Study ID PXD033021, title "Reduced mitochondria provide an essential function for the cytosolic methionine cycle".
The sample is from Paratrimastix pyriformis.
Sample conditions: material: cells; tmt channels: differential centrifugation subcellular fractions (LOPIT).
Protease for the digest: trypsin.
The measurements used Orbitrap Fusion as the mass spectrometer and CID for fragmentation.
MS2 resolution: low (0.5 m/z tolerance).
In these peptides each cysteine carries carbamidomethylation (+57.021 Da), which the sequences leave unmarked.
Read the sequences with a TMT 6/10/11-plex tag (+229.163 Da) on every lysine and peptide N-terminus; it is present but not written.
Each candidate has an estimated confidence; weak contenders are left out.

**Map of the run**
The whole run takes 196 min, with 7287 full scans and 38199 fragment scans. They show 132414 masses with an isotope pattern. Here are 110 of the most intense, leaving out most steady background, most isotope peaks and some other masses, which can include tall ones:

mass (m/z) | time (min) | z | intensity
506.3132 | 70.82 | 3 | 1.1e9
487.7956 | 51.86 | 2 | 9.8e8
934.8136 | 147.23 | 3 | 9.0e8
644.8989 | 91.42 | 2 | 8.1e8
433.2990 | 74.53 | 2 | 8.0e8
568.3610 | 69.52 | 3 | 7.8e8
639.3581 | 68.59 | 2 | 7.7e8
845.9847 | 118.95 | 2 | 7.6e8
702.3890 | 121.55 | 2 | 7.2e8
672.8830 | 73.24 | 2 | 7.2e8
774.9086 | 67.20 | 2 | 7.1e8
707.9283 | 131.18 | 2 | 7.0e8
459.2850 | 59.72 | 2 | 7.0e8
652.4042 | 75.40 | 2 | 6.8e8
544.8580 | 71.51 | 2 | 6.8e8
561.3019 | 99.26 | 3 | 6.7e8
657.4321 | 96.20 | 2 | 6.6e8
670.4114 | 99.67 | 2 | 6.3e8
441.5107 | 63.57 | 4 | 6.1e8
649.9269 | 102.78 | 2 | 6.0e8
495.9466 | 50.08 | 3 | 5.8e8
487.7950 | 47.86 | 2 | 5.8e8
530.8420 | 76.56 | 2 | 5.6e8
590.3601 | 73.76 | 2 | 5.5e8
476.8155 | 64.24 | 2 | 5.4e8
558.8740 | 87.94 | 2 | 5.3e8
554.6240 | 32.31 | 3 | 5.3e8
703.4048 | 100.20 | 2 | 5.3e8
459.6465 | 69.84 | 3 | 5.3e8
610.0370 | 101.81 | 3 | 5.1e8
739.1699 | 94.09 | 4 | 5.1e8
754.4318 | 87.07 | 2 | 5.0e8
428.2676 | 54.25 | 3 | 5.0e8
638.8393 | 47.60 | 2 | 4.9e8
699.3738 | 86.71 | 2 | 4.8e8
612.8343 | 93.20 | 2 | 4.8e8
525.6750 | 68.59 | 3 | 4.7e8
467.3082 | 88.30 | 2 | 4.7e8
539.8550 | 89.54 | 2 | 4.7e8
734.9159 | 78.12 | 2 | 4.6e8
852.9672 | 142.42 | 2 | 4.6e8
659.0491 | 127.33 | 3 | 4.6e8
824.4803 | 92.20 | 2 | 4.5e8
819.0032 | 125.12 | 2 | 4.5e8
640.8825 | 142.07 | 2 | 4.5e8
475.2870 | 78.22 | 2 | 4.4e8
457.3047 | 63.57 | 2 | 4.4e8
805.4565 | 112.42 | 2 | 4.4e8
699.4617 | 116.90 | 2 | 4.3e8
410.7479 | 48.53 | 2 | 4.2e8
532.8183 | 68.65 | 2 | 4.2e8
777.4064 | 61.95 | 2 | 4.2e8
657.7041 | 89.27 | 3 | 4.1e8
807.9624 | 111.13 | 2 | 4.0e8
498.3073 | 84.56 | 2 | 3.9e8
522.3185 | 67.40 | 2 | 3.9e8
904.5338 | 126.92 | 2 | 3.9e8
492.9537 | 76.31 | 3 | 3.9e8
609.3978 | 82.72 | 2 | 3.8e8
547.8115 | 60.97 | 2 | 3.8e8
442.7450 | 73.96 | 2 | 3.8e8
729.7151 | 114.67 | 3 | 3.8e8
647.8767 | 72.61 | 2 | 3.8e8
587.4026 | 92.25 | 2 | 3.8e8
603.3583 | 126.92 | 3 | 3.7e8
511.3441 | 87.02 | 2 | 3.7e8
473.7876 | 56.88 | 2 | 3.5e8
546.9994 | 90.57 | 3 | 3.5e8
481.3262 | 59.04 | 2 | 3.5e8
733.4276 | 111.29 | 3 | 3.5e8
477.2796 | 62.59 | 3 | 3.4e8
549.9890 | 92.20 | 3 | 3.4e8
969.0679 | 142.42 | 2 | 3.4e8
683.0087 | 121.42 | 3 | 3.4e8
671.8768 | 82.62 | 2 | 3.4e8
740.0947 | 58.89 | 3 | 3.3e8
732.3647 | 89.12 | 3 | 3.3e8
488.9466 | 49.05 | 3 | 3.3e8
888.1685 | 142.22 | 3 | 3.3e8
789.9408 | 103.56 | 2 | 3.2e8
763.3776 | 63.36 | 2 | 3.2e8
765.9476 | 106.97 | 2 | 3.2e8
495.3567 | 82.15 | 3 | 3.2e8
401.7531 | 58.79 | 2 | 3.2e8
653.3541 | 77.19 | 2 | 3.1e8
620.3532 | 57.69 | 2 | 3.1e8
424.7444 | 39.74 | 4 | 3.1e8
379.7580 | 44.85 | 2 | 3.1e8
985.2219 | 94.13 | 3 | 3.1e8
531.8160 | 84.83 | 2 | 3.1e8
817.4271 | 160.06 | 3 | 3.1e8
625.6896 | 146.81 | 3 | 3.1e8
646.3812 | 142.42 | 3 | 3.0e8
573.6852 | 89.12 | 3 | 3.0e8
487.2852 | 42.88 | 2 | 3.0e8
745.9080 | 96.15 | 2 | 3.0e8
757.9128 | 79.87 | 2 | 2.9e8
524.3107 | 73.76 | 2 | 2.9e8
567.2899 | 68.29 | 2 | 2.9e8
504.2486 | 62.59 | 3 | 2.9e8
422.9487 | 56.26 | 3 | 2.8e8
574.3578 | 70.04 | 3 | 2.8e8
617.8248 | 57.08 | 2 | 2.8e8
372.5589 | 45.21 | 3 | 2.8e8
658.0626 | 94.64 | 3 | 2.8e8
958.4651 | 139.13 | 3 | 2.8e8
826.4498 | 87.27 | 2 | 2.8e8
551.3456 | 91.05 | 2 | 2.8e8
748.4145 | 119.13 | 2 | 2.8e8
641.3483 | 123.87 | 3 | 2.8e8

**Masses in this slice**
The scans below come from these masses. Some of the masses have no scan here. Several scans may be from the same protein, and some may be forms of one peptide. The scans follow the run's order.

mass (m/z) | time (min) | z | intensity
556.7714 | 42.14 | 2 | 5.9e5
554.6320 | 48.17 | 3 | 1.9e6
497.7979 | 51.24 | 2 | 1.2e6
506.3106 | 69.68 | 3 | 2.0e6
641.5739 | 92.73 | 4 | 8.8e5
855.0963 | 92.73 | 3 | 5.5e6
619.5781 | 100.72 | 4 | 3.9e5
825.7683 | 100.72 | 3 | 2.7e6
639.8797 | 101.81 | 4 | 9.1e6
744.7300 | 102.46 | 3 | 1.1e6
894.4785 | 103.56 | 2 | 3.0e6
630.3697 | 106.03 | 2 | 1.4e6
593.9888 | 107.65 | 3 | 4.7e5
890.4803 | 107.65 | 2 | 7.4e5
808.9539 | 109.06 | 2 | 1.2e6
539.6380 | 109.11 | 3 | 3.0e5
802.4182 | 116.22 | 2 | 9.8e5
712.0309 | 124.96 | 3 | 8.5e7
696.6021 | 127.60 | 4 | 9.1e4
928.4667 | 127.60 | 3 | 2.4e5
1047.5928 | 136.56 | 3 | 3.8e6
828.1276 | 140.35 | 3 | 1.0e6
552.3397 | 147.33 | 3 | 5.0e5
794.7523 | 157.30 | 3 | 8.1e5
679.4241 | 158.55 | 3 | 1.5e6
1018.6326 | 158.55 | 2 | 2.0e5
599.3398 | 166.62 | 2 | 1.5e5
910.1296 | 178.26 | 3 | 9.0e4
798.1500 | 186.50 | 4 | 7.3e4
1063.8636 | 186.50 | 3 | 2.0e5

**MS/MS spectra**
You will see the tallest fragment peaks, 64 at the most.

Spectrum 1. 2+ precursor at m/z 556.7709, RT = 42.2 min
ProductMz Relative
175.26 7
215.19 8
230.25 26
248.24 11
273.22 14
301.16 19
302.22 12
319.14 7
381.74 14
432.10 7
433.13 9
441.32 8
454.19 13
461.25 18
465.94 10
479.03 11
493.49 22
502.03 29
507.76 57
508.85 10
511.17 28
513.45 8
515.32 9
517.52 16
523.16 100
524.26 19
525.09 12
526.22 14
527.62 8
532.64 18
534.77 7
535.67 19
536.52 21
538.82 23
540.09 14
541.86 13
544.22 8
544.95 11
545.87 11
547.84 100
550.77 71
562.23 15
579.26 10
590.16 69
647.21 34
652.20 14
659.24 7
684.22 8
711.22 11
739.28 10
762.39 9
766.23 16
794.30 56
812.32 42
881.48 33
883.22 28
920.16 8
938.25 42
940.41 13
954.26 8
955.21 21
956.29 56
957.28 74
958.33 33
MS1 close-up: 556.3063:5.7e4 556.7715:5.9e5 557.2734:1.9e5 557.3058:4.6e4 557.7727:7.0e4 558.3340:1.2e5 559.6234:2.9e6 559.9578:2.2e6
Matched peaks: [(175.26, "y1 +R"), (319.14, "y3 +SG"), (523.16, "y5 +GF"), (652.20, "y6 +E"), (812.32, "y7 +C"), (301.16, "b1 +A"), (461.25, "b2 +C"), (590.16, "b3 +E"), (647.21, "b4 +G"), (794.30, "b5 +F"), (881.48, "b6 +S"), (938.25, "b7 +G"), (215.19, "y2-NH3"), (273.22, "a1"), (433.13, "a2"), (562.23, "a3"), (547.84, "parent-H2O^2"), (524.26, "y5 iso1")]
Rank 1: ACEGFSGR (high)

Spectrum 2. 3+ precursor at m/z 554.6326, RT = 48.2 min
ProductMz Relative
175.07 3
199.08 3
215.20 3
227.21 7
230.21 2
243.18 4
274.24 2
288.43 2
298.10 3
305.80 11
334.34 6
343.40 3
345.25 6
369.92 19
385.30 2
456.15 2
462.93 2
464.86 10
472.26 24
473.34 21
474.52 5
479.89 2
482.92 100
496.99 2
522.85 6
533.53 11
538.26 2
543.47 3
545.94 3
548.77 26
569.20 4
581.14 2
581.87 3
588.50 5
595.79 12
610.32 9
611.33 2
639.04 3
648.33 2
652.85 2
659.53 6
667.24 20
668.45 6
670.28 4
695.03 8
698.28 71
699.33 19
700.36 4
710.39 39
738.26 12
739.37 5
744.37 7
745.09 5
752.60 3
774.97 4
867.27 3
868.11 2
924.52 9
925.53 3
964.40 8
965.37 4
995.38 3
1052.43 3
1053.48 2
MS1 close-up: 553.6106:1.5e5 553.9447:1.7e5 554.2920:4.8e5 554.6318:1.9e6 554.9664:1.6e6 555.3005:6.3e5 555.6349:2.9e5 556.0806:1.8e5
Matched peaks: [(175.07, "y1 +R"), (274.24, "y2 +V"), (345.25, "y3 +A"), (610.32, "y5 +HQ"), (305.80, "y5^2"), (667.24, "y6 +G"), (334.34, "y6^2"), (738.26, "y7 +A"), (369.92, "y7^2"), (867.27, "y8 +E"), (964.40, "y9 +P"), (482.92, "y9^2"), (343.40, "b1 +I"), (472.26, "b2 +E"), (569.20, "b3 +P"), (698.28, "b4 +E"), (924.52, "b6 +PE"), (995.38, "b7 +A"), (1052.43, "b8 +G"), (659.53, "b10^2 +HQ"), (695.03, "b11^2 +A"), (744.37, "b12^2 +V"), (595.79, "y11^2 or b9^2"), (548.77, "parent-H2O^3"), (611.33, "y5 iso1"), (699.33, "b4 iso1"), (739.37, "y7 iso1"), (925.53, "b6 iso1"), (965.37, "y9 iso1"), (1053.48, "b8 iso1")]
Rank 1: IEPEPEAGHQAVR (high)

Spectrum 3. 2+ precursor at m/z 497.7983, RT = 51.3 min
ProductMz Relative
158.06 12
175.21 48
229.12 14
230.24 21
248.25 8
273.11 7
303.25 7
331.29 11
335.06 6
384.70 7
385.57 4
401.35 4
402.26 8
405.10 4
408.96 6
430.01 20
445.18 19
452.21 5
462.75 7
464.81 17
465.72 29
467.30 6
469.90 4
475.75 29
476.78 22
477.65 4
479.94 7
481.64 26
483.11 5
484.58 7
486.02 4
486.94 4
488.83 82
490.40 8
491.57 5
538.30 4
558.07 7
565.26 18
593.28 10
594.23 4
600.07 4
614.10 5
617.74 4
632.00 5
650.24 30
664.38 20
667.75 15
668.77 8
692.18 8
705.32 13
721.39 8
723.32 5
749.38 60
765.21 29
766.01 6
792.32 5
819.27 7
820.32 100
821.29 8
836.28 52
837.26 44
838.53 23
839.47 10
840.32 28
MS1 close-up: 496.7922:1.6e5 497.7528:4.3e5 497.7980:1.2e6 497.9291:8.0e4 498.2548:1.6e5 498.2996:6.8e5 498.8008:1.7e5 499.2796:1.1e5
Matched peaks: [(175.21, "y1 +R"), (664.38, "y6"), (331.29, "b1 +T"), (430.01, "b2 +V"), (593.28, "b3 +Y"), (650.24, "b4 +G"), (749.38, "b5 +V"), (820.32, "b6 +A"), (158.06, "y1-NH3"), (229.12, "y2-NH3"), (303.25, "a1"), (721.39, "a5"), (565.26, "y5 or a3"), (488.83, "parent-H2O^2"), (594.23, "b3 iso1"), (821.29, "b6 iso1")]
Rank 1: TVYGVAR (high)

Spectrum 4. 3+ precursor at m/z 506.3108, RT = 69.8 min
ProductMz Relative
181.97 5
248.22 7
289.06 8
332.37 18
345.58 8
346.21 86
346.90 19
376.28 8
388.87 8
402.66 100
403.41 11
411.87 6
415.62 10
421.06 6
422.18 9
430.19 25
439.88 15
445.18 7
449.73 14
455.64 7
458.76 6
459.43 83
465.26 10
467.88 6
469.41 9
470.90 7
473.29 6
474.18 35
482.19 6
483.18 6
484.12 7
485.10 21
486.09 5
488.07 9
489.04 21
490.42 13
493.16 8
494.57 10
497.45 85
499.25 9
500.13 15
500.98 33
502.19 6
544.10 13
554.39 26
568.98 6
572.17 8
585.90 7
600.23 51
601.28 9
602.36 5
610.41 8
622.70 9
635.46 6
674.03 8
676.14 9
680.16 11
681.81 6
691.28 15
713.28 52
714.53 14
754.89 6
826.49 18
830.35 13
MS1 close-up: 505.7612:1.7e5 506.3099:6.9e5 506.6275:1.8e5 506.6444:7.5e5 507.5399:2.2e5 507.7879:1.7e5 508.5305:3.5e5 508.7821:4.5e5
Matched peaks: [(430.19, "y4"), (500.98, "y5 +A"), (600.23, "y6 +V"), (713.28, "y7 +L"), (826.49, "y8 +I"), (482.19, "y9^2 +H"), (554.39, "b3 +QPV"), (691.28, "b4 +H"), (346.21, "b4^2"), (402.66, "b5^2 +I"), (459.43, "b6^2 +L"), (544.10, "b8^2 +VA"), (483.18, "y5-H2O"), (484.12, "y5-NH3"), (601.28, "y6 iso1")]
Rank 1: QPVHILVATPGR (high)

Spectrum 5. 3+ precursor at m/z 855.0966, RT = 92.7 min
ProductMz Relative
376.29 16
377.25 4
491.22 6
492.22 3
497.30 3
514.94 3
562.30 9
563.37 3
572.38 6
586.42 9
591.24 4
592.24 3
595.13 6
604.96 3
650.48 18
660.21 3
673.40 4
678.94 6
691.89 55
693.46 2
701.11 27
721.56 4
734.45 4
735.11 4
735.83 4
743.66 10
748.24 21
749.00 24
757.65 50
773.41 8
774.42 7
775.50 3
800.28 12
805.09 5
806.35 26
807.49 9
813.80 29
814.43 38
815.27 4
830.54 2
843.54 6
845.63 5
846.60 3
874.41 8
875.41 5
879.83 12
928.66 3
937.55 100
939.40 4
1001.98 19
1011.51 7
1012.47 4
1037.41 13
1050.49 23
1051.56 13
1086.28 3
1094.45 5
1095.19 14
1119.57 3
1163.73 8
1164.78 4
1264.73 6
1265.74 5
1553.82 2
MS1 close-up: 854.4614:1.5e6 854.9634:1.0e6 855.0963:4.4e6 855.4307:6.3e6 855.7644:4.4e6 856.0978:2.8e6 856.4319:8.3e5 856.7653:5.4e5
Matched peaks: [(376.29, "y1 +K"), (491.22, "y2 +D"), (562.30, "y3 +A"), (806.35, "y5 +DE"), (1050.49, "y7 +IM"), (1163.73, "y8 +L"), (1264.73, "y9 +T"), (845.63, "y12^2 +HCQ"), (660.21, "b4"), (773.41, "b5 +L"), (874.41, "b6 +T"), (1011.51, "b7 +H"), (586.42, "b8^2 +C"), (650.48, "b9^2 +Q"), (701.11, "b10^2 +T"), (757.65, "b11^2 +L"), (813.80, "b12^2 +I"), (879.83, "b13^2 +M"), (1037.41, "b16^2 +DEA"), (1094.45, "b17^2 +D"), (691.89, "b10-H2O^2"), (377.25, "y1 iso1"), (563.37, "y3 iso1"), (807.49, "y5 iso1"), (875.41, "b6 iso1"), (1012.47, "b7 iso1"), (1051.56, "y7 iso1"), (1164.78, "y8 iso1"), (1265.74, "y9 iso1")]
Rank 1: GVCNLTHCQTLIMDEADK (high)

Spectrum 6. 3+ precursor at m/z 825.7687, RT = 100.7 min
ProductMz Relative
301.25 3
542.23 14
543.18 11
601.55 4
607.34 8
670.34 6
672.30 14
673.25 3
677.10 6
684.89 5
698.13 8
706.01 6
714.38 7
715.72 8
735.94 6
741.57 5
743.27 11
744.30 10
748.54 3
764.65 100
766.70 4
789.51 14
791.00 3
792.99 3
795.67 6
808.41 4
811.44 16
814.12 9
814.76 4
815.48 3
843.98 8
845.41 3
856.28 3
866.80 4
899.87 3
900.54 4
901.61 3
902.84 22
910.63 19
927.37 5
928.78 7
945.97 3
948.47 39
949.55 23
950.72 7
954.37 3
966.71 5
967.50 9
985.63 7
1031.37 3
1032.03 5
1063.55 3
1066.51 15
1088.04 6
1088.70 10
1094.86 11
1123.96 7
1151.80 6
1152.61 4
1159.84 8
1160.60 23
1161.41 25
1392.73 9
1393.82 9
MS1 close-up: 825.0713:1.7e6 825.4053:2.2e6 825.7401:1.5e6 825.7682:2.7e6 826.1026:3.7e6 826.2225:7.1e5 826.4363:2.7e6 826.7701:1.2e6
Matched peaks: [(677.10, "y5"), (948.47, "y8 +GTI"), (1063.55, "y9 +D"), (1392.73, "y12 +PTM"), (866.80, "y15^2 +ALR"), (902.84, "y16^2 +A"), (1031.37, "y18^2 +EE"), (1088.04, "y19^2 +L"), (301.25, "b1 +A"), (672.30, "b4 +LEE"), (743.27, "b5 +A"), (814.12, "b6 +A"), (927.37, "b7 +L"), (542.23, "b8^2 +R"), (764.65, "b12^2"), (792.99, "b13^2 +G"), (899.87, "b15^2 +TI"), (1094.86, "b18^2 +TCQ"), (1066.51, "b8-NH3"), (673.25, "b4 iso1"), (949.55, "y8 iso1"), (1393.82, "y12 iso1")]
Rank 1: ALEEAALRPTMDGTITCQIR (high)

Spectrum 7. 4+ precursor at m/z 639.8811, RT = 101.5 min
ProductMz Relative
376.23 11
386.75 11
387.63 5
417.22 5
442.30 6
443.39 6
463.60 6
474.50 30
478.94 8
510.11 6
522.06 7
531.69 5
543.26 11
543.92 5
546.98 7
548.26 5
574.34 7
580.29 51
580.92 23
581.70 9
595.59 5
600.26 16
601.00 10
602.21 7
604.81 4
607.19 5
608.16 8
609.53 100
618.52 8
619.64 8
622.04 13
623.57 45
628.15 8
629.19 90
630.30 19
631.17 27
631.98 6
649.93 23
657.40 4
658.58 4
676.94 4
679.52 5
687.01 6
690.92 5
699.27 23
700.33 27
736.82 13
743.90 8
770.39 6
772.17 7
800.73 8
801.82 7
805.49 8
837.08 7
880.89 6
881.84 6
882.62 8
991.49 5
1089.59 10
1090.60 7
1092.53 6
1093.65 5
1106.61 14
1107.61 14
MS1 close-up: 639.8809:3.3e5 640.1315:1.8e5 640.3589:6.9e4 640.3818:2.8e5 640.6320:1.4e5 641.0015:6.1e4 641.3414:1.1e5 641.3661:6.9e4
Matched peaks: none
Rank 1: unidentified

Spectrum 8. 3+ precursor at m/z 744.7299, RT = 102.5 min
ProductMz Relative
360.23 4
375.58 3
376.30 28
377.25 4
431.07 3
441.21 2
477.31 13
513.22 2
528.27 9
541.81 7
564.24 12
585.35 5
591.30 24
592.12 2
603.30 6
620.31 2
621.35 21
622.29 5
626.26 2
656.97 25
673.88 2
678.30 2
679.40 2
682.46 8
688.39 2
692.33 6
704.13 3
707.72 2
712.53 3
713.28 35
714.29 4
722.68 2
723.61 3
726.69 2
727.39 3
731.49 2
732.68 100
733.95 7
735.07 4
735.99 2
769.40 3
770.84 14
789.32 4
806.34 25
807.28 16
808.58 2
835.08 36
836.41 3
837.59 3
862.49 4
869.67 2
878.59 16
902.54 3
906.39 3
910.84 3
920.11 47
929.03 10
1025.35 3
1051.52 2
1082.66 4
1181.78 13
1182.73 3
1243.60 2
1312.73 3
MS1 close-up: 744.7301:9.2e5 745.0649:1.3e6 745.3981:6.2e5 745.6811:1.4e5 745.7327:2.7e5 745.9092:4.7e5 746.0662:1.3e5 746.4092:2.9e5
Matched peaks: [(376.30, "y1 +K"), (477.31, "y2 +T"), (564.24, "y3 +S"), (621.35, "y4 +G"), (692.33, "y5 +A"), (1051.52, "y8 +MID"), (862.49, "b5"), (1025.35, "b6 +Y"), (1082.66, "b7 +G"), (1181.78, "b8 +V"), (591.30, "b8^2"), (1312.73, "b9 +M"), (656.97, "b9^2"), (713.28, "b10^2 +I"), (770.84, "b11^2 +D"), (806.34, "b12^2 +A"), (835.08, "b13^2 +G"), (878.59, "b14^2 +S"), (929.03, "b15^2 +T"), (603.30, "y4-H2O"), (789.32, "y6-H2O"), (902.54, "y7-H2O"), (920.11, "b15-H2O^2"), (377.25, "y1 iso1"), (622.29, "y4 iso1"), (1182.73, "b8 iso1")]
Rank 1: VQNYQYGVMIDAGSTK (high)

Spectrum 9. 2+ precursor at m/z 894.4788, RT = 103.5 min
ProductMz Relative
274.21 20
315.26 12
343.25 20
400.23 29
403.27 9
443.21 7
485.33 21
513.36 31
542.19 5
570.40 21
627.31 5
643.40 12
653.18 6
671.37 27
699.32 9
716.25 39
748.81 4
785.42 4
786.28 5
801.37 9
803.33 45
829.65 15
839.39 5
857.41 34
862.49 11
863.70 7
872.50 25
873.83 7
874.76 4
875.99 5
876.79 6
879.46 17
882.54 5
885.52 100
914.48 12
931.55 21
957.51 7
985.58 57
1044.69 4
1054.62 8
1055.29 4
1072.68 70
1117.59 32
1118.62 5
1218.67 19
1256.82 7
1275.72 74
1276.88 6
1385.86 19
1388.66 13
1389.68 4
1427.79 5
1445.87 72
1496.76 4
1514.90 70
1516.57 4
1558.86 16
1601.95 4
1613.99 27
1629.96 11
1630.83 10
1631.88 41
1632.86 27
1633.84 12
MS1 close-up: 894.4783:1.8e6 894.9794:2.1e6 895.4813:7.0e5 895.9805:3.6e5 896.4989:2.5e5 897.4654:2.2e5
Matched peaks: [(274.21, "y2 +VR"), (403.27, "y3 +E"), (716.25, "y6 +PSE"), (803.33, "y7 +S"), (931.55, "y8 +Q"), (1117.59, "y9 +W"), (1218.67, "y10 +T"), (1275.72, "y11 +G"), (1388.66, "y12 +L"), (1445.87, "y13 +G"), (343.25, "b1 +L"), (400.23, "b2 +G"), (513.36, "b3 +L"), (570.40, "b4 +G"), (671.37, "b5 +T"), (857.41, "b6 +W"), (985.58, "b7 +Q"), (1072.68, "b8 +S"), (1256.82, "b10 +PS"), (1385.86, "b11 +E"), (1514.90, "b12 +E"), (1613.99, "b13 +V"), (699.32, "y6-NH3"), (785.42, "y7-H2O"), (786.28, "y7-NH3"), (914.48, "y8-NH3"), (1427.79, "y13-H2O"), (839.39, "b6-H2O"), (1054.62, "b8-H2O"), (1496.76, "b12-H2O"), (315.26, "a1"), (485.33, "a3"), (643.40, "a5"), (829.65, "a6"), (957.51, "a7"), (1044.69, "a8"), (885.52, "parent-H2O^2"), (1118.62, "y9 iso1"), (1276.88, "y11 iso1"), (1389.68, "y12 iso1")]
Rank 1: LGLGTWQSPSEEVR (high)

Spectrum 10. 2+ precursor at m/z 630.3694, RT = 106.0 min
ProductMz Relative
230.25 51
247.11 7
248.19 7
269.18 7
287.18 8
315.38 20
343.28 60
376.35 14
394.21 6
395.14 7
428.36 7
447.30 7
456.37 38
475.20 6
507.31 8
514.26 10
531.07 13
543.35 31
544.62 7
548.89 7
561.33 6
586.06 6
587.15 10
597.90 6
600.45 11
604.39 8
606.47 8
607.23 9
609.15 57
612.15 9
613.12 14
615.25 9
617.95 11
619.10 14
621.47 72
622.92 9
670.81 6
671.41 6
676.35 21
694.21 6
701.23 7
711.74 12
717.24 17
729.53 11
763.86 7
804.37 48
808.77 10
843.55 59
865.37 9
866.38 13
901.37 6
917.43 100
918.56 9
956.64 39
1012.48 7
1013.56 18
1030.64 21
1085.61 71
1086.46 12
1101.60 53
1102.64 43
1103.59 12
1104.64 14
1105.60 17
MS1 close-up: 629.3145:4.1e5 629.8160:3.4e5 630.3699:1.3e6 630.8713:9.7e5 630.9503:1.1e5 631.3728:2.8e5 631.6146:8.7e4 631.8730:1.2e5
Matched peaks: [(717.24, "y5"), (804.37, "y6 +S"), (917.43, "y7 +I"), (343.28, "b1 +I"), (456.37, "b2 +I"), (543.35, "b3 +S"), (729.53, "b4 +W"), (843.55, "b5 +N"), (956.64, "b6 +I"), (1085.61, "b7 +E"), (287.18, "y2-NH3"), (514.26, "y4-NH3"), (315.38, "a1"), (428.36, "a2"), (621.47, "parent-H2O^2"), (918.56, "y7 iso1"), (1086.46, "b7 iso1")]
Rank 1: IISWNIER (high)

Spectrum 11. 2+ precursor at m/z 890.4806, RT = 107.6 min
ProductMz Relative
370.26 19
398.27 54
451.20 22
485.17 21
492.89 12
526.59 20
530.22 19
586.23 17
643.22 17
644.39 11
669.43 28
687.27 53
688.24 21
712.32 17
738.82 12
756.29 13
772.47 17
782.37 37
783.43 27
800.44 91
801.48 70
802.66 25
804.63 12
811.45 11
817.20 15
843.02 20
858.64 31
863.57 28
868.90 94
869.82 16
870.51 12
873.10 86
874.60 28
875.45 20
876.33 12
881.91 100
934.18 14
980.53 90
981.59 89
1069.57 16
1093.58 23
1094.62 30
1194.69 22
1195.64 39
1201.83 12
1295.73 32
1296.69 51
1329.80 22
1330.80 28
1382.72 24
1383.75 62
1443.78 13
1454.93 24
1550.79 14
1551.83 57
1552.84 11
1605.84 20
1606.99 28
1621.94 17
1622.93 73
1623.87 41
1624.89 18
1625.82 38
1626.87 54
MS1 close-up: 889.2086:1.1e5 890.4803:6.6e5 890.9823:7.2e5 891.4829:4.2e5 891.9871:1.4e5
Matched peaks: [(451.20, "y3 +LYR"), (782.37, "y6 +AME"), (980.53, "y8 +PT"), (1093.58, "y9 +L"), (1194.69, "y10 +T"), (1295.73, "y11 +T"), (1382.72, "y12 +S"), (398.27, "b2 +PA"), (485.17, "b3 +S"), (586.23, "b4 +T"), (687.27, "b5 +T"), (800.44, "b6 +L"), (1069.57, "b9 +PTA"), (1329.80, "b11 +ME"), (1605.84, "b13 +LY"), (669.43, "b5-H2O"), (370.26, "a2"), (772.47, "a6"), (881.91, "parent-H2O^2"), (688.24, "b5 iso1")]
Rank 1: PASTTLPTAMELYR (high)

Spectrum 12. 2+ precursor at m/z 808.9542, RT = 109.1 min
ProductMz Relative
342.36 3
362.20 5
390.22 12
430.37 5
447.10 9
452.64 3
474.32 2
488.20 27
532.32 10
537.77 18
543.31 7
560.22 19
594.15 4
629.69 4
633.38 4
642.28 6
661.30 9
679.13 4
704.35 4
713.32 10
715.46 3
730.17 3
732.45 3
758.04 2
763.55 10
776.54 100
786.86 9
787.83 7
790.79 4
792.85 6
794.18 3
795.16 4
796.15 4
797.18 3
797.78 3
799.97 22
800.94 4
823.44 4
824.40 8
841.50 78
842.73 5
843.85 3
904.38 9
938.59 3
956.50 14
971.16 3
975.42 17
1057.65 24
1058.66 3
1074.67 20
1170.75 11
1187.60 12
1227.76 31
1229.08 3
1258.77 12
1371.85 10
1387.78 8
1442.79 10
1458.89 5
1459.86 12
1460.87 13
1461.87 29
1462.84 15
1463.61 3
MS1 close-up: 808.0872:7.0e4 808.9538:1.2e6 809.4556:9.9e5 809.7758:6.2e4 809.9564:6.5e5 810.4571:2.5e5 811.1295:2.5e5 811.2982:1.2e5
Matched peaks: [(430.37, "y4"), (543.31, "y5 +L"), (713.32, "y7 +AV"), (841.50, "y8 +Q"), (956.50, "y9 +D"), (1057.65, "y10 +T"), (1170.75, "y11 +L"), (1227.76, "y12 +G"), (390.22, "b1 +C"), (447.10, "b2 +G"), (560.22, "b3 +L"), (661.30, "b4 +T"), (776.54, "b5 +D"), (904.38, "b6 +Q"), (975.42, "b7 +A"), (1074.67, "b8 +V"), (1187.60, "b9 +L"), (1258.77, "b10 +A"), (1371.85, "b11 +L"), (1442.79, "b12 +A"), (342.36, "y3-NH3"), (823.44, "y8-H2O"), (938.59, "y9-H2O"), (362.20, "a1"), (532.32, "a3"), (633.38, "a4"), (799.97, "parent-H2O^2"), (1058.66, "y10 iso1")]
Rank 1: CGLTDQAVLALAR (high)

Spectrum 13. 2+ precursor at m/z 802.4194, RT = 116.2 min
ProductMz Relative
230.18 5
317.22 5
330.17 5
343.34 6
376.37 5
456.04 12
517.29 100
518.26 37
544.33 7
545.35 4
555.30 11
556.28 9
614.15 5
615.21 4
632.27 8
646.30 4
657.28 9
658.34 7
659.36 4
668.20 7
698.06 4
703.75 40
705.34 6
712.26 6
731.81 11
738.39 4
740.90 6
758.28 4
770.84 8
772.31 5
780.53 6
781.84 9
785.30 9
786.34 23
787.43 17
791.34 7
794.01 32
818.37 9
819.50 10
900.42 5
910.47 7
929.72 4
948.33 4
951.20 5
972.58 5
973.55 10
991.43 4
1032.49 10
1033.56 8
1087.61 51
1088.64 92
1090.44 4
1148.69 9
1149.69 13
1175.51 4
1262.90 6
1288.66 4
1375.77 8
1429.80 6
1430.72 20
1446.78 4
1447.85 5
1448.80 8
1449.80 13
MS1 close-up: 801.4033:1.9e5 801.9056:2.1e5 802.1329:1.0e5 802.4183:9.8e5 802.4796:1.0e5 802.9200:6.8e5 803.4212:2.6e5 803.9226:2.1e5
Matched peaks: [(517.29, "y5"), (632.27, "y6 +N[+0.9840]"), (818.37, "y7 +W"), (317.22, "b1 +S"), (544.33, "b3 +LN"), (657.28, "b4 +L"), (786.34, "b5 +E"), (972.58, "b6 +W"), (1087.61, "b7 +N[+0.9840]"), (1429.80, "b11"), (330.17, "y3-NH3"), (614.15, "y6-H2O"), (518.26, "y5 iso1")]
Rank 1: SLNLEWN[+0.9840]GLGDR (high)

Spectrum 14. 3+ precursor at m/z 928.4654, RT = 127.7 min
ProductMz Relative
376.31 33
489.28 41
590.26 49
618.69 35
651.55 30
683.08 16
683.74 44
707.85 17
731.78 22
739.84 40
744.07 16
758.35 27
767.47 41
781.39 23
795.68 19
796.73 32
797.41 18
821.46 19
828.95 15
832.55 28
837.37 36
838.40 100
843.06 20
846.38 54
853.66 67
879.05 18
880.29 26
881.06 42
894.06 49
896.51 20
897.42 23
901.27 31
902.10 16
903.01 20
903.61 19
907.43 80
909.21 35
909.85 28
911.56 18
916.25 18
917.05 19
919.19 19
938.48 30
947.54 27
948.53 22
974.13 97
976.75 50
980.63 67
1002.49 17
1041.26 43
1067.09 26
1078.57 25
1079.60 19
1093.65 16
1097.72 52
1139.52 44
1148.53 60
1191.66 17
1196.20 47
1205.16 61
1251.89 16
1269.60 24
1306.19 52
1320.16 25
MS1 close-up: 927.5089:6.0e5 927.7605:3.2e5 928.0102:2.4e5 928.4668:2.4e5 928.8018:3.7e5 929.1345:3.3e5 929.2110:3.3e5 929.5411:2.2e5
Matched peaks: [(376.31, "y1 +K"), (489.28, "y2 +L"), (590.26, "y3 +T"), (832.55, "y5 +EL"), (947.54, "y6 +D"), (1078.57, "y7 +M"), (1191.66, "y8 +L"), (843.06, "y12^2"), (767.47, "b4"), (683.74, "b9^2"), (739.84, "b10^2 +I"), (796.73, "b11^2 +N"), (853.66, "b12^2 +L"), (919.19, "b13^2 +M"), (976.75, "b14^2 +D"), (1041.26, "b15^2 +E"), (1097.72, "b16^2 +L"), (1079.60, "y7 iso1")]
Rank 1: DQFM[+15.9949]CTAHEINLMDELTLK (high)

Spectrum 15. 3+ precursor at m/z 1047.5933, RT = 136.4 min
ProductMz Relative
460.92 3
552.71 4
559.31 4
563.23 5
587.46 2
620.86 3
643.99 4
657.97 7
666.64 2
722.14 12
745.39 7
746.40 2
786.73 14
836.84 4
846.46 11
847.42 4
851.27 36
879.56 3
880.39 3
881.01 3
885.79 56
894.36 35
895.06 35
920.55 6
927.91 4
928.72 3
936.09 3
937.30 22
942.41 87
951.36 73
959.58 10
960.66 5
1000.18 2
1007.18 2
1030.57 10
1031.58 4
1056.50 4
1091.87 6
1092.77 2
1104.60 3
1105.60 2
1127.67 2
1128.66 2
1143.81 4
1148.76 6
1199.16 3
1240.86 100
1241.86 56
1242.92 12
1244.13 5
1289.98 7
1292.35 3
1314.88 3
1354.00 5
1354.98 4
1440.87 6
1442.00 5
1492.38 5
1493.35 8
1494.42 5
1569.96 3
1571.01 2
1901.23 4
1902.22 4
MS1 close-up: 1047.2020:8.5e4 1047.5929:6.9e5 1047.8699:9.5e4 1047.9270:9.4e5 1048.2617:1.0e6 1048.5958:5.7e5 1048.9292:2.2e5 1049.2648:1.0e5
Matched peaks: [(559.31, "y5"), (745.39, "y7 +GE"), (846.46, "y8 +T"), (959.58, "y9 +L"), (1030.57, "y10 +A"), (1143.81, "y11 +L"), (1240.86, "y12 +P"), (620.86, "y12^2"), (1440.87, "y14 +SI"), (1569.96, "y15 +E"), (1289.98, "y22^2"), (563.23, "b3 +GFE"), (920.55, "b4 +K"), (460.92, "b4^2"), (1104.60, "b6 +PS"), (1314.88, "b8 +PI"), (657.97, "b8^2"), (722.14, "b9^2 +Q"), (786.73, "b10^2 +E"), (851.27, "b11^2 +E"), (894.36, "b12^2 +S"), (951.36, "b13^2 +I"), (746.40, "y7 iso1"), (847.42, "y8 iso1"), (960.66, "y9 iso1"), (1031.58, "y10 iso1"), (1105.60, "b6 iso1"), (1241.86, "y12 iso1"), (1442.00, "y14 iso1"), (1571.01, "y15 iso1")]
Rank 1: GFEKPSPIQEESIPLALTGESILAR (high)

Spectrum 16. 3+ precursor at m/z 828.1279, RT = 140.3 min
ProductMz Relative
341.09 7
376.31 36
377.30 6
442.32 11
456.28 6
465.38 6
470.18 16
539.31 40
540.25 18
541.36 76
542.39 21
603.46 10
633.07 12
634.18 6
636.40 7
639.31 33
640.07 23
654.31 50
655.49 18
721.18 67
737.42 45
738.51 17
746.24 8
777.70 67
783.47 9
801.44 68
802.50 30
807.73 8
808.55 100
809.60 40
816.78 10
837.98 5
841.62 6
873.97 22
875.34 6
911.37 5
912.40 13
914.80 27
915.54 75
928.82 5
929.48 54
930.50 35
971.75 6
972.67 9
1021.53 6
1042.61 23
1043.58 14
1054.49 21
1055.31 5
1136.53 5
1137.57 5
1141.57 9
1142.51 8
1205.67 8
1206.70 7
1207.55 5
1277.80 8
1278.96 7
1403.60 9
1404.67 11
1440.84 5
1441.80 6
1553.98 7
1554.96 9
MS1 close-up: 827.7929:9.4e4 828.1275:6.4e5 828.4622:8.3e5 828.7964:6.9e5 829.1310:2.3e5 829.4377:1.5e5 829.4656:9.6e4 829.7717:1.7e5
Matched peaks: [(376.31, "y1 +K"), (539.31, "y2 +Y"), (654.31, "y3 +D"), (801.44, "y4 +F"), (929.48, "y5 +Q"), (465.38, "y5^2"), (1042.61, "y6 +I"), (1205.67, "y7 +Y"), (603.46, "y7^2"), (837.98, "y11^2"), (971.75, "y14^2 +PVA"), (1021.53, "y15^2 +V"), (442.32, "b2 +VI"), (541.36, "b3 +V"), (737.42, "b5 +PV"), (808.55, "b6 +A"), (1277.80, "b10"), (639.31, "b10^2"), (1440.84, "b11 +Y"), (721.18, "b11^2"), (1553.98, "b12 +I"), (777.70, "b12^2"), (841.62, "b13^2 +Q"), (972.67, "b15^2 +FD"), (1054.49, "b16^2 +Y"), (636.40, "y3-H2O"), (783.47, "y4-H2O"), (912.40, "y5-NH3"), (377.30, "y1 iso1"), (540.25, "y2 iso1"), (542.39, "b3 iso1"), (655.49, "y3 iso1"), (738.51, "b5 iso1"), (802.50, "y4 iso1"), (809.60, "b6 iso1"), (930.50, "y5 iso1"), (1043.58, "y6 iso1"), (1206.70, "y7 iso1"), (1278.96, "b10 iso1"), (1441.80, "b11 iso1")]
Rank 1: VIVPVAPDQEYIQFDYK (high)

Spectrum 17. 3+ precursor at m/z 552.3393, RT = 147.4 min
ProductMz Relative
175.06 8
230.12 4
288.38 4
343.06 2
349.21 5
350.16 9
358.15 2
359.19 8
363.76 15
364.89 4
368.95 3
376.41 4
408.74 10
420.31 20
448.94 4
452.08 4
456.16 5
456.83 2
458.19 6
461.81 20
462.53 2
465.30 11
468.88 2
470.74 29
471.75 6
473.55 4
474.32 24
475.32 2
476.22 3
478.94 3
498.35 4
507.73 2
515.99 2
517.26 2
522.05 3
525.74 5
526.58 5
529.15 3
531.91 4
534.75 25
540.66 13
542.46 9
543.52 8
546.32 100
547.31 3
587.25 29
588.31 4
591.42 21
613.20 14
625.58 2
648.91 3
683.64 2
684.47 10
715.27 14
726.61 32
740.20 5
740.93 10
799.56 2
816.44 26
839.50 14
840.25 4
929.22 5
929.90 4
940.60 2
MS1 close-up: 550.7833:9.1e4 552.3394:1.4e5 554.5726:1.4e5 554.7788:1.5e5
Matched peaks: [(175.06, "y1 +R"), (359.19, "y3 +AL"), (474.32, "y4 +D"), (587.25, "y5 +I"), (715.27, "y6 +Q"), (358.15, "y6^2"), (816.44, "y7 +T"), (408.74, "y7^2"), (465.30, "y8^2 +L"), (542.46, "b3 +VVN"), (613.20, "b4 +A"), (726.61, "b5 +L"), (363.76, "b5^2"), (839.50, "b6 +L"), (420.31, "b6^2"), (940.60, "b7 +T"), (470.74, "b7^2"), (534.75, "b8^2 +Q"), (591.42, "b9^2 +I"), (684.47, "b11^2 +DA"), (740.93, "b12^2 +L"), (461.81, "b7-H2O^2"), (546.32, "parent-H2O^3"), (475.32, "y4 iso1"), (588.31, "y5 iso1")]
Rank 1: VVNALLTQIDALR (high)

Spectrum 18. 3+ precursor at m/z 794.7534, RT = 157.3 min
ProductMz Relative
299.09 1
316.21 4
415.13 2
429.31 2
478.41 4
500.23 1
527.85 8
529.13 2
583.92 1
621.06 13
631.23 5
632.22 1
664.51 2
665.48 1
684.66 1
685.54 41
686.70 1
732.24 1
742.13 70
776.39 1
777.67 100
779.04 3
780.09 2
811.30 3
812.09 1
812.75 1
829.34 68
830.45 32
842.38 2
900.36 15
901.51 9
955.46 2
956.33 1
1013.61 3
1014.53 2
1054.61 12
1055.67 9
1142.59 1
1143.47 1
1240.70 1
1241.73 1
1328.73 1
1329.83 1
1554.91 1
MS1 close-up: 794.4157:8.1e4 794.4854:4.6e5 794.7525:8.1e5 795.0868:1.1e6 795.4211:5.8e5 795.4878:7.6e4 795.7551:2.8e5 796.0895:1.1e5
Matched peaks: [(631.23, "y5"), (316.21, "y5^2"), (829.34, "y7 +PT"), (900.36, "y8 +A"), (1013.61, "y9 +L"), (842.38, "b6"), (955.46, "b7 +L"), (478.41, "b7^2"), (1054.61, "b8 +V"), (527.85, "b8^2"), (621.06, "b9^2 +W"), (685.54, "b10^2 +E"), (742.13, "b11^2 +L"), (777.67, "b12^2 +A"), (811.30, "y7-H2O"), (632.22, "y5 iso1"), (830.45, "y7 iso1"), (901.51, "y8 iso1"), (956.33, "b7 iso1"), (1014.53, "y9 iso1"), (1055.67, "b8 iso1")]
Rank 1: LADPTDLVWELAPTPEETR (high)

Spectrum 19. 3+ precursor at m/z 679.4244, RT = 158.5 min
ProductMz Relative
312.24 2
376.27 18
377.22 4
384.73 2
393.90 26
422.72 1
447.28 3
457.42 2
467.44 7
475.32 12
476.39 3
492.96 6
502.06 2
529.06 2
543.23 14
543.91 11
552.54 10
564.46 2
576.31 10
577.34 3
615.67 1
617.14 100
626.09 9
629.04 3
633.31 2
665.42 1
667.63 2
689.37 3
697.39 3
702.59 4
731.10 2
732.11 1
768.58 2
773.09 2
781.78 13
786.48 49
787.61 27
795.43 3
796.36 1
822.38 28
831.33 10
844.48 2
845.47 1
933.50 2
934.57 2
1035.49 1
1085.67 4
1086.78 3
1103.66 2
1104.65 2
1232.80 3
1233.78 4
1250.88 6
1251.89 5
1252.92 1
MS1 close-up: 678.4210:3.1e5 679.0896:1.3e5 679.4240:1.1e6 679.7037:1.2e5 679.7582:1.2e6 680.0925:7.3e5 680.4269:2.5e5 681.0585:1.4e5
Matched peaks: [(376.27, "y1 +K"), (475.32, "y2 +V"), (576.31, "y3 +T"), (689.37, "y4 +I"), (786.48, "y5 +P"), (393.90, "y5^2"), (467.44, "y6^2 +F"), (697.39, "b4"), (844.48, "b5 +F"), (502.06, "b7^2 +SA"), (1103.66, "b8 +T"), (552.54, "b8^2"), (626.09, "b9^2 +F"), (731.10, "b11^2 +PI"), (781.78, "b12^2 +T"), (492.96, "b7-H2O^2"), (1085.67, "b8-H2O"), (543.23, "b8-H2O^2"), (1232.80, "b9-H2O"), (1233.78, "b9-NH3"), (617.14, "b9-H2O^2"), (822.38, "b13-H2O^2 or b13-NH3^2"), (831.33, "b13^2 or y13-H2O^2"), (377.22, "y1 iso1"), (476.39, "y2 iso1"), (577.34, "y3 iso1"), (787.61, "y5 iso1"), (845.47, "b5 iso1"), (1086.78, "b8-H2O iso1"), (1104.65, "b8 iso1")]
Rank 1: QILLFSATFPITVK (high)

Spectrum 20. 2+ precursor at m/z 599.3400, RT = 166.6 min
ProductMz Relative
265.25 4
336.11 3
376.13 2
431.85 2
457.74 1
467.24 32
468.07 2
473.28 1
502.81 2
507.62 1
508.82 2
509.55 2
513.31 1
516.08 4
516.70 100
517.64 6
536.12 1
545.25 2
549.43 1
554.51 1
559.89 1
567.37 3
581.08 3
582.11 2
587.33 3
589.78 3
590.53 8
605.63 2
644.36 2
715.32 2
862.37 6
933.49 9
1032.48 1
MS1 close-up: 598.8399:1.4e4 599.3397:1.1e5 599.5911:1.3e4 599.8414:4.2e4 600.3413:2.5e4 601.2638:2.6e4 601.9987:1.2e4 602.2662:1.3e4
Matched peaks: [(265.25, "y2 +VF"), (336.11, "y3 +A"), (545.25, "b3 +DSI"), (644.36, "b4 +V"), (715.32, "b5 +A"), (862.37, "b6 +F"), (933.49, "b7 +A"), (1032.48, "b8 +V"), (590.53, "parent-H2O^2")]
Rank 1: DSIVAFAVF (high)

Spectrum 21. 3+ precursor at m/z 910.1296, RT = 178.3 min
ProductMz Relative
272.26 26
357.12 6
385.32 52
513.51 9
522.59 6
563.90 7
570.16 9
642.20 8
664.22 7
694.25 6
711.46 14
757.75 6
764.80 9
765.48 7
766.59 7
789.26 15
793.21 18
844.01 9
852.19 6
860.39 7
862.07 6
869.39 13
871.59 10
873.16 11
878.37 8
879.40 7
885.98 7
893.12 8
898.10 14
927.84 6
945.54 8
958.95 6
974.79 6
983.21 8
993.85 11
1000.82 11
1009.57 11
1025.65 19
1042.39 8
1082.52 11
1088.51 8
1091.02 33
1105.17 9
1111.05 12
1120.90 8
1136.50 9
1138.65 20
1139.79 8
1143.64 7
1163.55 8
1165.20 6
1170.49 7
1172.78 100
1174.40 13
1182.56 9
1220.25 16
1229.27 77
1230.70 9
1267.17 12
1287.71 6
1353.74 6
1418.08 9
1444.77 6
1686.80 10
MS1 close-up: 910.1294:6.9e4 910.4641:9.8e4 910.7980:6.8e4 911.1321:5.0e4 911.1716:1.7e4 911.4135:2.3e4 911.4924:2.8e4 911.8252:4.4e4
Matched peaks: [(272.26, "y2 +PR"), (385.32, "y3 +L"), (711.46, "y5 +YY"), (1143.64, "y9"), (765.48, "b5"), (1025.65, "b7 +FL"), (513.51, "b7^2"), (1138.65, "b8 +L"), (570.16, "b8^2"), (764.80, "b11^2 +QDF"), (844.01, "b13^2 +GT"), (1091.02, "b17^2"), (1172.78, "b18^2 +Y"), (1229.27, "b19^2 +L"), (1182.56, "y10-H2O"), (1444.77, "y12-H2O"), (1000.82, "b16-H2O^2"), (1163.55, "b18-H2O^2"), (1220.25, "b19-H2O^2"), (1686.80, "y14-NH3 or b13"), (1139.79, "b8 iso1")]
Rank 1: YTSLAFLLQDFGTDSEYYLPR (high)

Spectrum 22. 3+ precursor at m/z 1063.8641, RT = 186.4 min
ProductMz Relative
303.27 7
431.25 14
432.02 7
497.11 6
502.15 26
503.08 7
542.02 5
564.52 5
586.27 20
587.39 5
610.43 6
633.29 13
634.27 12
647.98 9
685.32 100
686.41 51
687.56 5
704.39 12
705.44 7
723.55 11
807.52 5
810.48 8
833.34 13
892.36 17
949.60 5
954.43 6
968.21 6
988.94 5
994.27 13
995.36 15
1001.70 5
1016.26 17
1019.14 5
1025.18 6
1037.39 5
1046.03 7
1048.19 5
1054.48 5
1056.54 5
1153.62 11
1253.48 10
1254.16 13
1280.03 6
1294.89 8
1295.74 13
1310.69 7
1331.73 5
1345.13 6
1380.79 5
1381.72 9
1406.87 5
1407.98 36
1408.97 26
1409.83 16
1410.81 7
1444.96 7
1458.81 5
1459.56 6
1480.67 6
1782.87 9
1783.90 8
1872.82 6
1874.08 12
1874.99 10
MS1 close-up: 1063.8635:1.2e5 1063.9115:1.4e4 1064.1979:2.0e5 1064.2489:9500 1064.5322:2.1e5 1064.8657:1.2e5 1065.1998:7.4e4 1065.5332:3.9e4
Matched peaks: [(303.27, "y2 +QR"), (431.25, "y3 +Q"), (502.15, "y4 +A"), (633.29, "y5 +M"), (704.39, "y6 +A"), (833.34, "y7 +E"), (497.11, "y8^2 +C"), (1310.69, "y11 +DMA"), (1782.87, "y15"), (892.36, "y15^2"), (1253.48, "y22^2"), (586.27, "b3 +GWL"), (685.32, "b4 +V"), (1294.89, "b10"), (647.98, "b10^2"), (1407.98, "b11 +L"), (988.94, "b16-H2O^2"), (1054.48, "b17-H2O^2"), (1153.62, "a9"), (503.08, "y4 iso1"), (587.39, "b3 iso1"), (686.41, "b4 iso1"), (705.44, "y6 iso1"), (1408.97, "b11 iso1"), (1783.90, "y15 iso1")]
Rank 1: GWLVPPSSQILPEVFDMACEAMAQQR (fairly high)

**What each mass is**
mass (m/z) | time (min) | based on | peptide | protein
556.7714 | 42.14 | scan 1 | ACEGFSGR | Pachytene checkpoint protein 2 (A0ABQ8UJG8)
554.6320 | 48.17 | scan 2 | IEPEPEAGHQAVR | Endonuclease/exonuclease/phosphatase domain-containing protein (A0ABQ8UQH1)
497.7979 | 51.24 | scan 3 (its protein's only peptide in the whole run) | TVYGVAR | Uncharacterized protein (A0ABQ8URB5) (rests on one peptide)
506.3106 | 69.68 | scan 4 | QPVHILVATPGR | DEAD-box ATP-dependent RNA helicase 6 (A0ABQ8UKN7)
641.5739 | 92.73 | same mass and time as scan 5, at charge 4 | GVCNLTHCQTLIMDEADK | DEAD-box ATP-dependent RNA helicase 6 (A0ABQ8UKN7)
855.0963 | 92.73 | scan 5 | GVCNLTHCQTLIMDEADK | DEAD-box ATP-dependent RNA helicase 6 (A0ABQ8UKN7)
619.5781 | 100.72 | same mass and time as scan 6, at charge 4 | ALEEAALRPTMDGTITCQIR | Uncharacterized protein (A0ABQ8UU90)
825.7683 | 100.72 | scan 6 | ALEEAALRPTMDGTITCQIR | Uncharacterized protein (A0ABQ8UU90)
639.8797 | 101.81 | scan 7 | not assigned | -
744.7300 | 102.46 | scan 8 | VQNYQYGVMIDAGSTK | Nucleoside phosphatase GDA1/CD39 (A0ABQ8UFK8)
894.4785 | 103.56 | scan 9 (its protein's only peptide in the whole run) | LGLGTWQSPSEEVR | Aldose reductase B (A0ABQ8UNY3) (rests on one peptide)
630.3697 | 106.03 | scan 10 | IISWNIER | Endonuclease/exonuclease/phosphatase domain-containing protein (A0ABQ8UQH1)
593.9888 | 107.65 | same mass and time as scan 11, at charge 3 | PASTTLPTAMELYR | ceramide glucosyltransferase (A0ABQ8UJB9)
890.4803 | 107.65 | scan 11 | PASTTLPTAMELYR | ceramide glucosyltransferase (A0ABQ8UJB9)
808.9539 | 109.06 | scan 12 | CGLTDQAVLALAR | Uncharacterized protein (A0ABQ8UU90)
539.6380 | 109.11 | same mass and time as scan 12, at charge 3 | CGLTDQAVLALAR | Uncharacterized protein (A0ABQ8UU90)
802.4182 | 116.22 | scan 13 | SLNLEWN[+0.9840]GLGDR | Uncharacterized protein (A0ABQ8UU90)
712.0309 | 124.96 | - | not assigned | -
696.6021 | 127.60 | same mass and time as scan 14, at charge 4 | DQFM[+15.9949]CTAHEINLMDELTLK | DEAD-box ATP-dependent RNA helicase 6 (A0ABQ8UKN7)
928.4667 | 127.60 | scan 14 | DQFM[+15.9949]CTAHEINLMDELTLK | DEAD-box ATP-dependent RNA helicase 6 (A0ABQ8UKN7)
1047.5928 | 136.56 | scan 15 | GFEKPSPIQEESIPLALTGESILAR | DEAD-box ATP-dependent RNA helicase 6 (A0ABQ8UKN7)
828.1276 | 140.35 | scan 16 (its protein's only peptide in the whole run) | VIVPVAPDQEYIQFDYK | CBM20 domain-containing protein (A0ABQ8URA9) (rests on one peptide)
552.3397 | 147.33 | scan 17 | VVNALLTQIDALR | Pachytene checkpoint protein 2 (A0ABQ8UJG8)
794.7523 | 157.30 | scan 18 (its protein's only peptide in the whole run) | LADPTDLVWELAPTPEETR | Uncharacterized protein (A0ABQ8UES1) (rests on one peptide)
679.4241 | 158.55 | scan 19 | QILLFSATFPITVK | DEAD-box ATP-dependent RNA helicase 6 (A0ABQ8UKN7)
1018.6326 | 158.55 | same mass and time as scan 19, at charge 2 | QILLFSATFPITVK | DEAD-box ATP-dependent RNA helicase 6 (A0ABQ8UKN7)
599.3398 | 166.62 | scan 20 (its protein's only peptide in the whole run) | DSIVAFAVF | RNA-binding protein with multiple splicing 2 (A0ABQ8UIN8) (rests on one peptide)
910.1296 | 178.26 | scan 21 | YTSLAFLLQDFGTDSEYYLPR | Nucleoside phosphatase GDA1/CD39 (A0ABQ8UFK8)
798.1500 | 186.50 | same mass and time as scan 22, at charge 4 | GWLVPPSSQILPEVFDMACEAMAQQR | ceramide glucosyltransferase (A0ABQ8UJB9)
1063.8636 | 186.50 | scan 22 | GWLVPPSSQILPEVFDMACEAMAQQR | ceramide glucosyltransferase (A0ABQ8UJB9)

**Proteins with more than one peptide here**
- Scans 1 and 17: 2 peptides of Pachytene checkpoint protein 2 (PAPYR_6193, A0ABQ8UJG8). These scans cover residues 265-277 and 381-388 of its 433 residues.
- Scans 2 and 10: 2 peptides of Endonuclease/exonuclease/phosphatase domain-containing protein (PAPYR_3151, A0ABQ8UQH1). These scans cover residues 72-79 and 376-388 of its 399 residues.
- Scans 4, 5, 14, 15 and 19: 5 peptides of DEAD-box ATP-dependent RNA helicase 6 (PAPYR_4172, A0ABQ8UKN7). These scans cover residues 114-138, 212-223, 231-248, 270-283 and 287-305 of its 474 residues.
- Scans 6, 12 and 13: 3 peptides of Uncharacterized protein (PAPYR_698, A0ABQ8UU90). These scans cover residues 33-52, 132-143 and 225-237 of its 694 residues.
- Scans 8 and 21: 2 peptides of Nucleoside phosphatase GDA1/CD39 (PAPYR_6333, A0ABQ8UFK8). These scans cover residues 17-32 and 350-370 of its 734 residues.
- Scans 11 and 22: 2 peptides of ceramide glucosyltransferase (PAPYR_4873, A0ABQ8UJB9). These scans cover residues 404-417 and 420-445 of its 491 residues.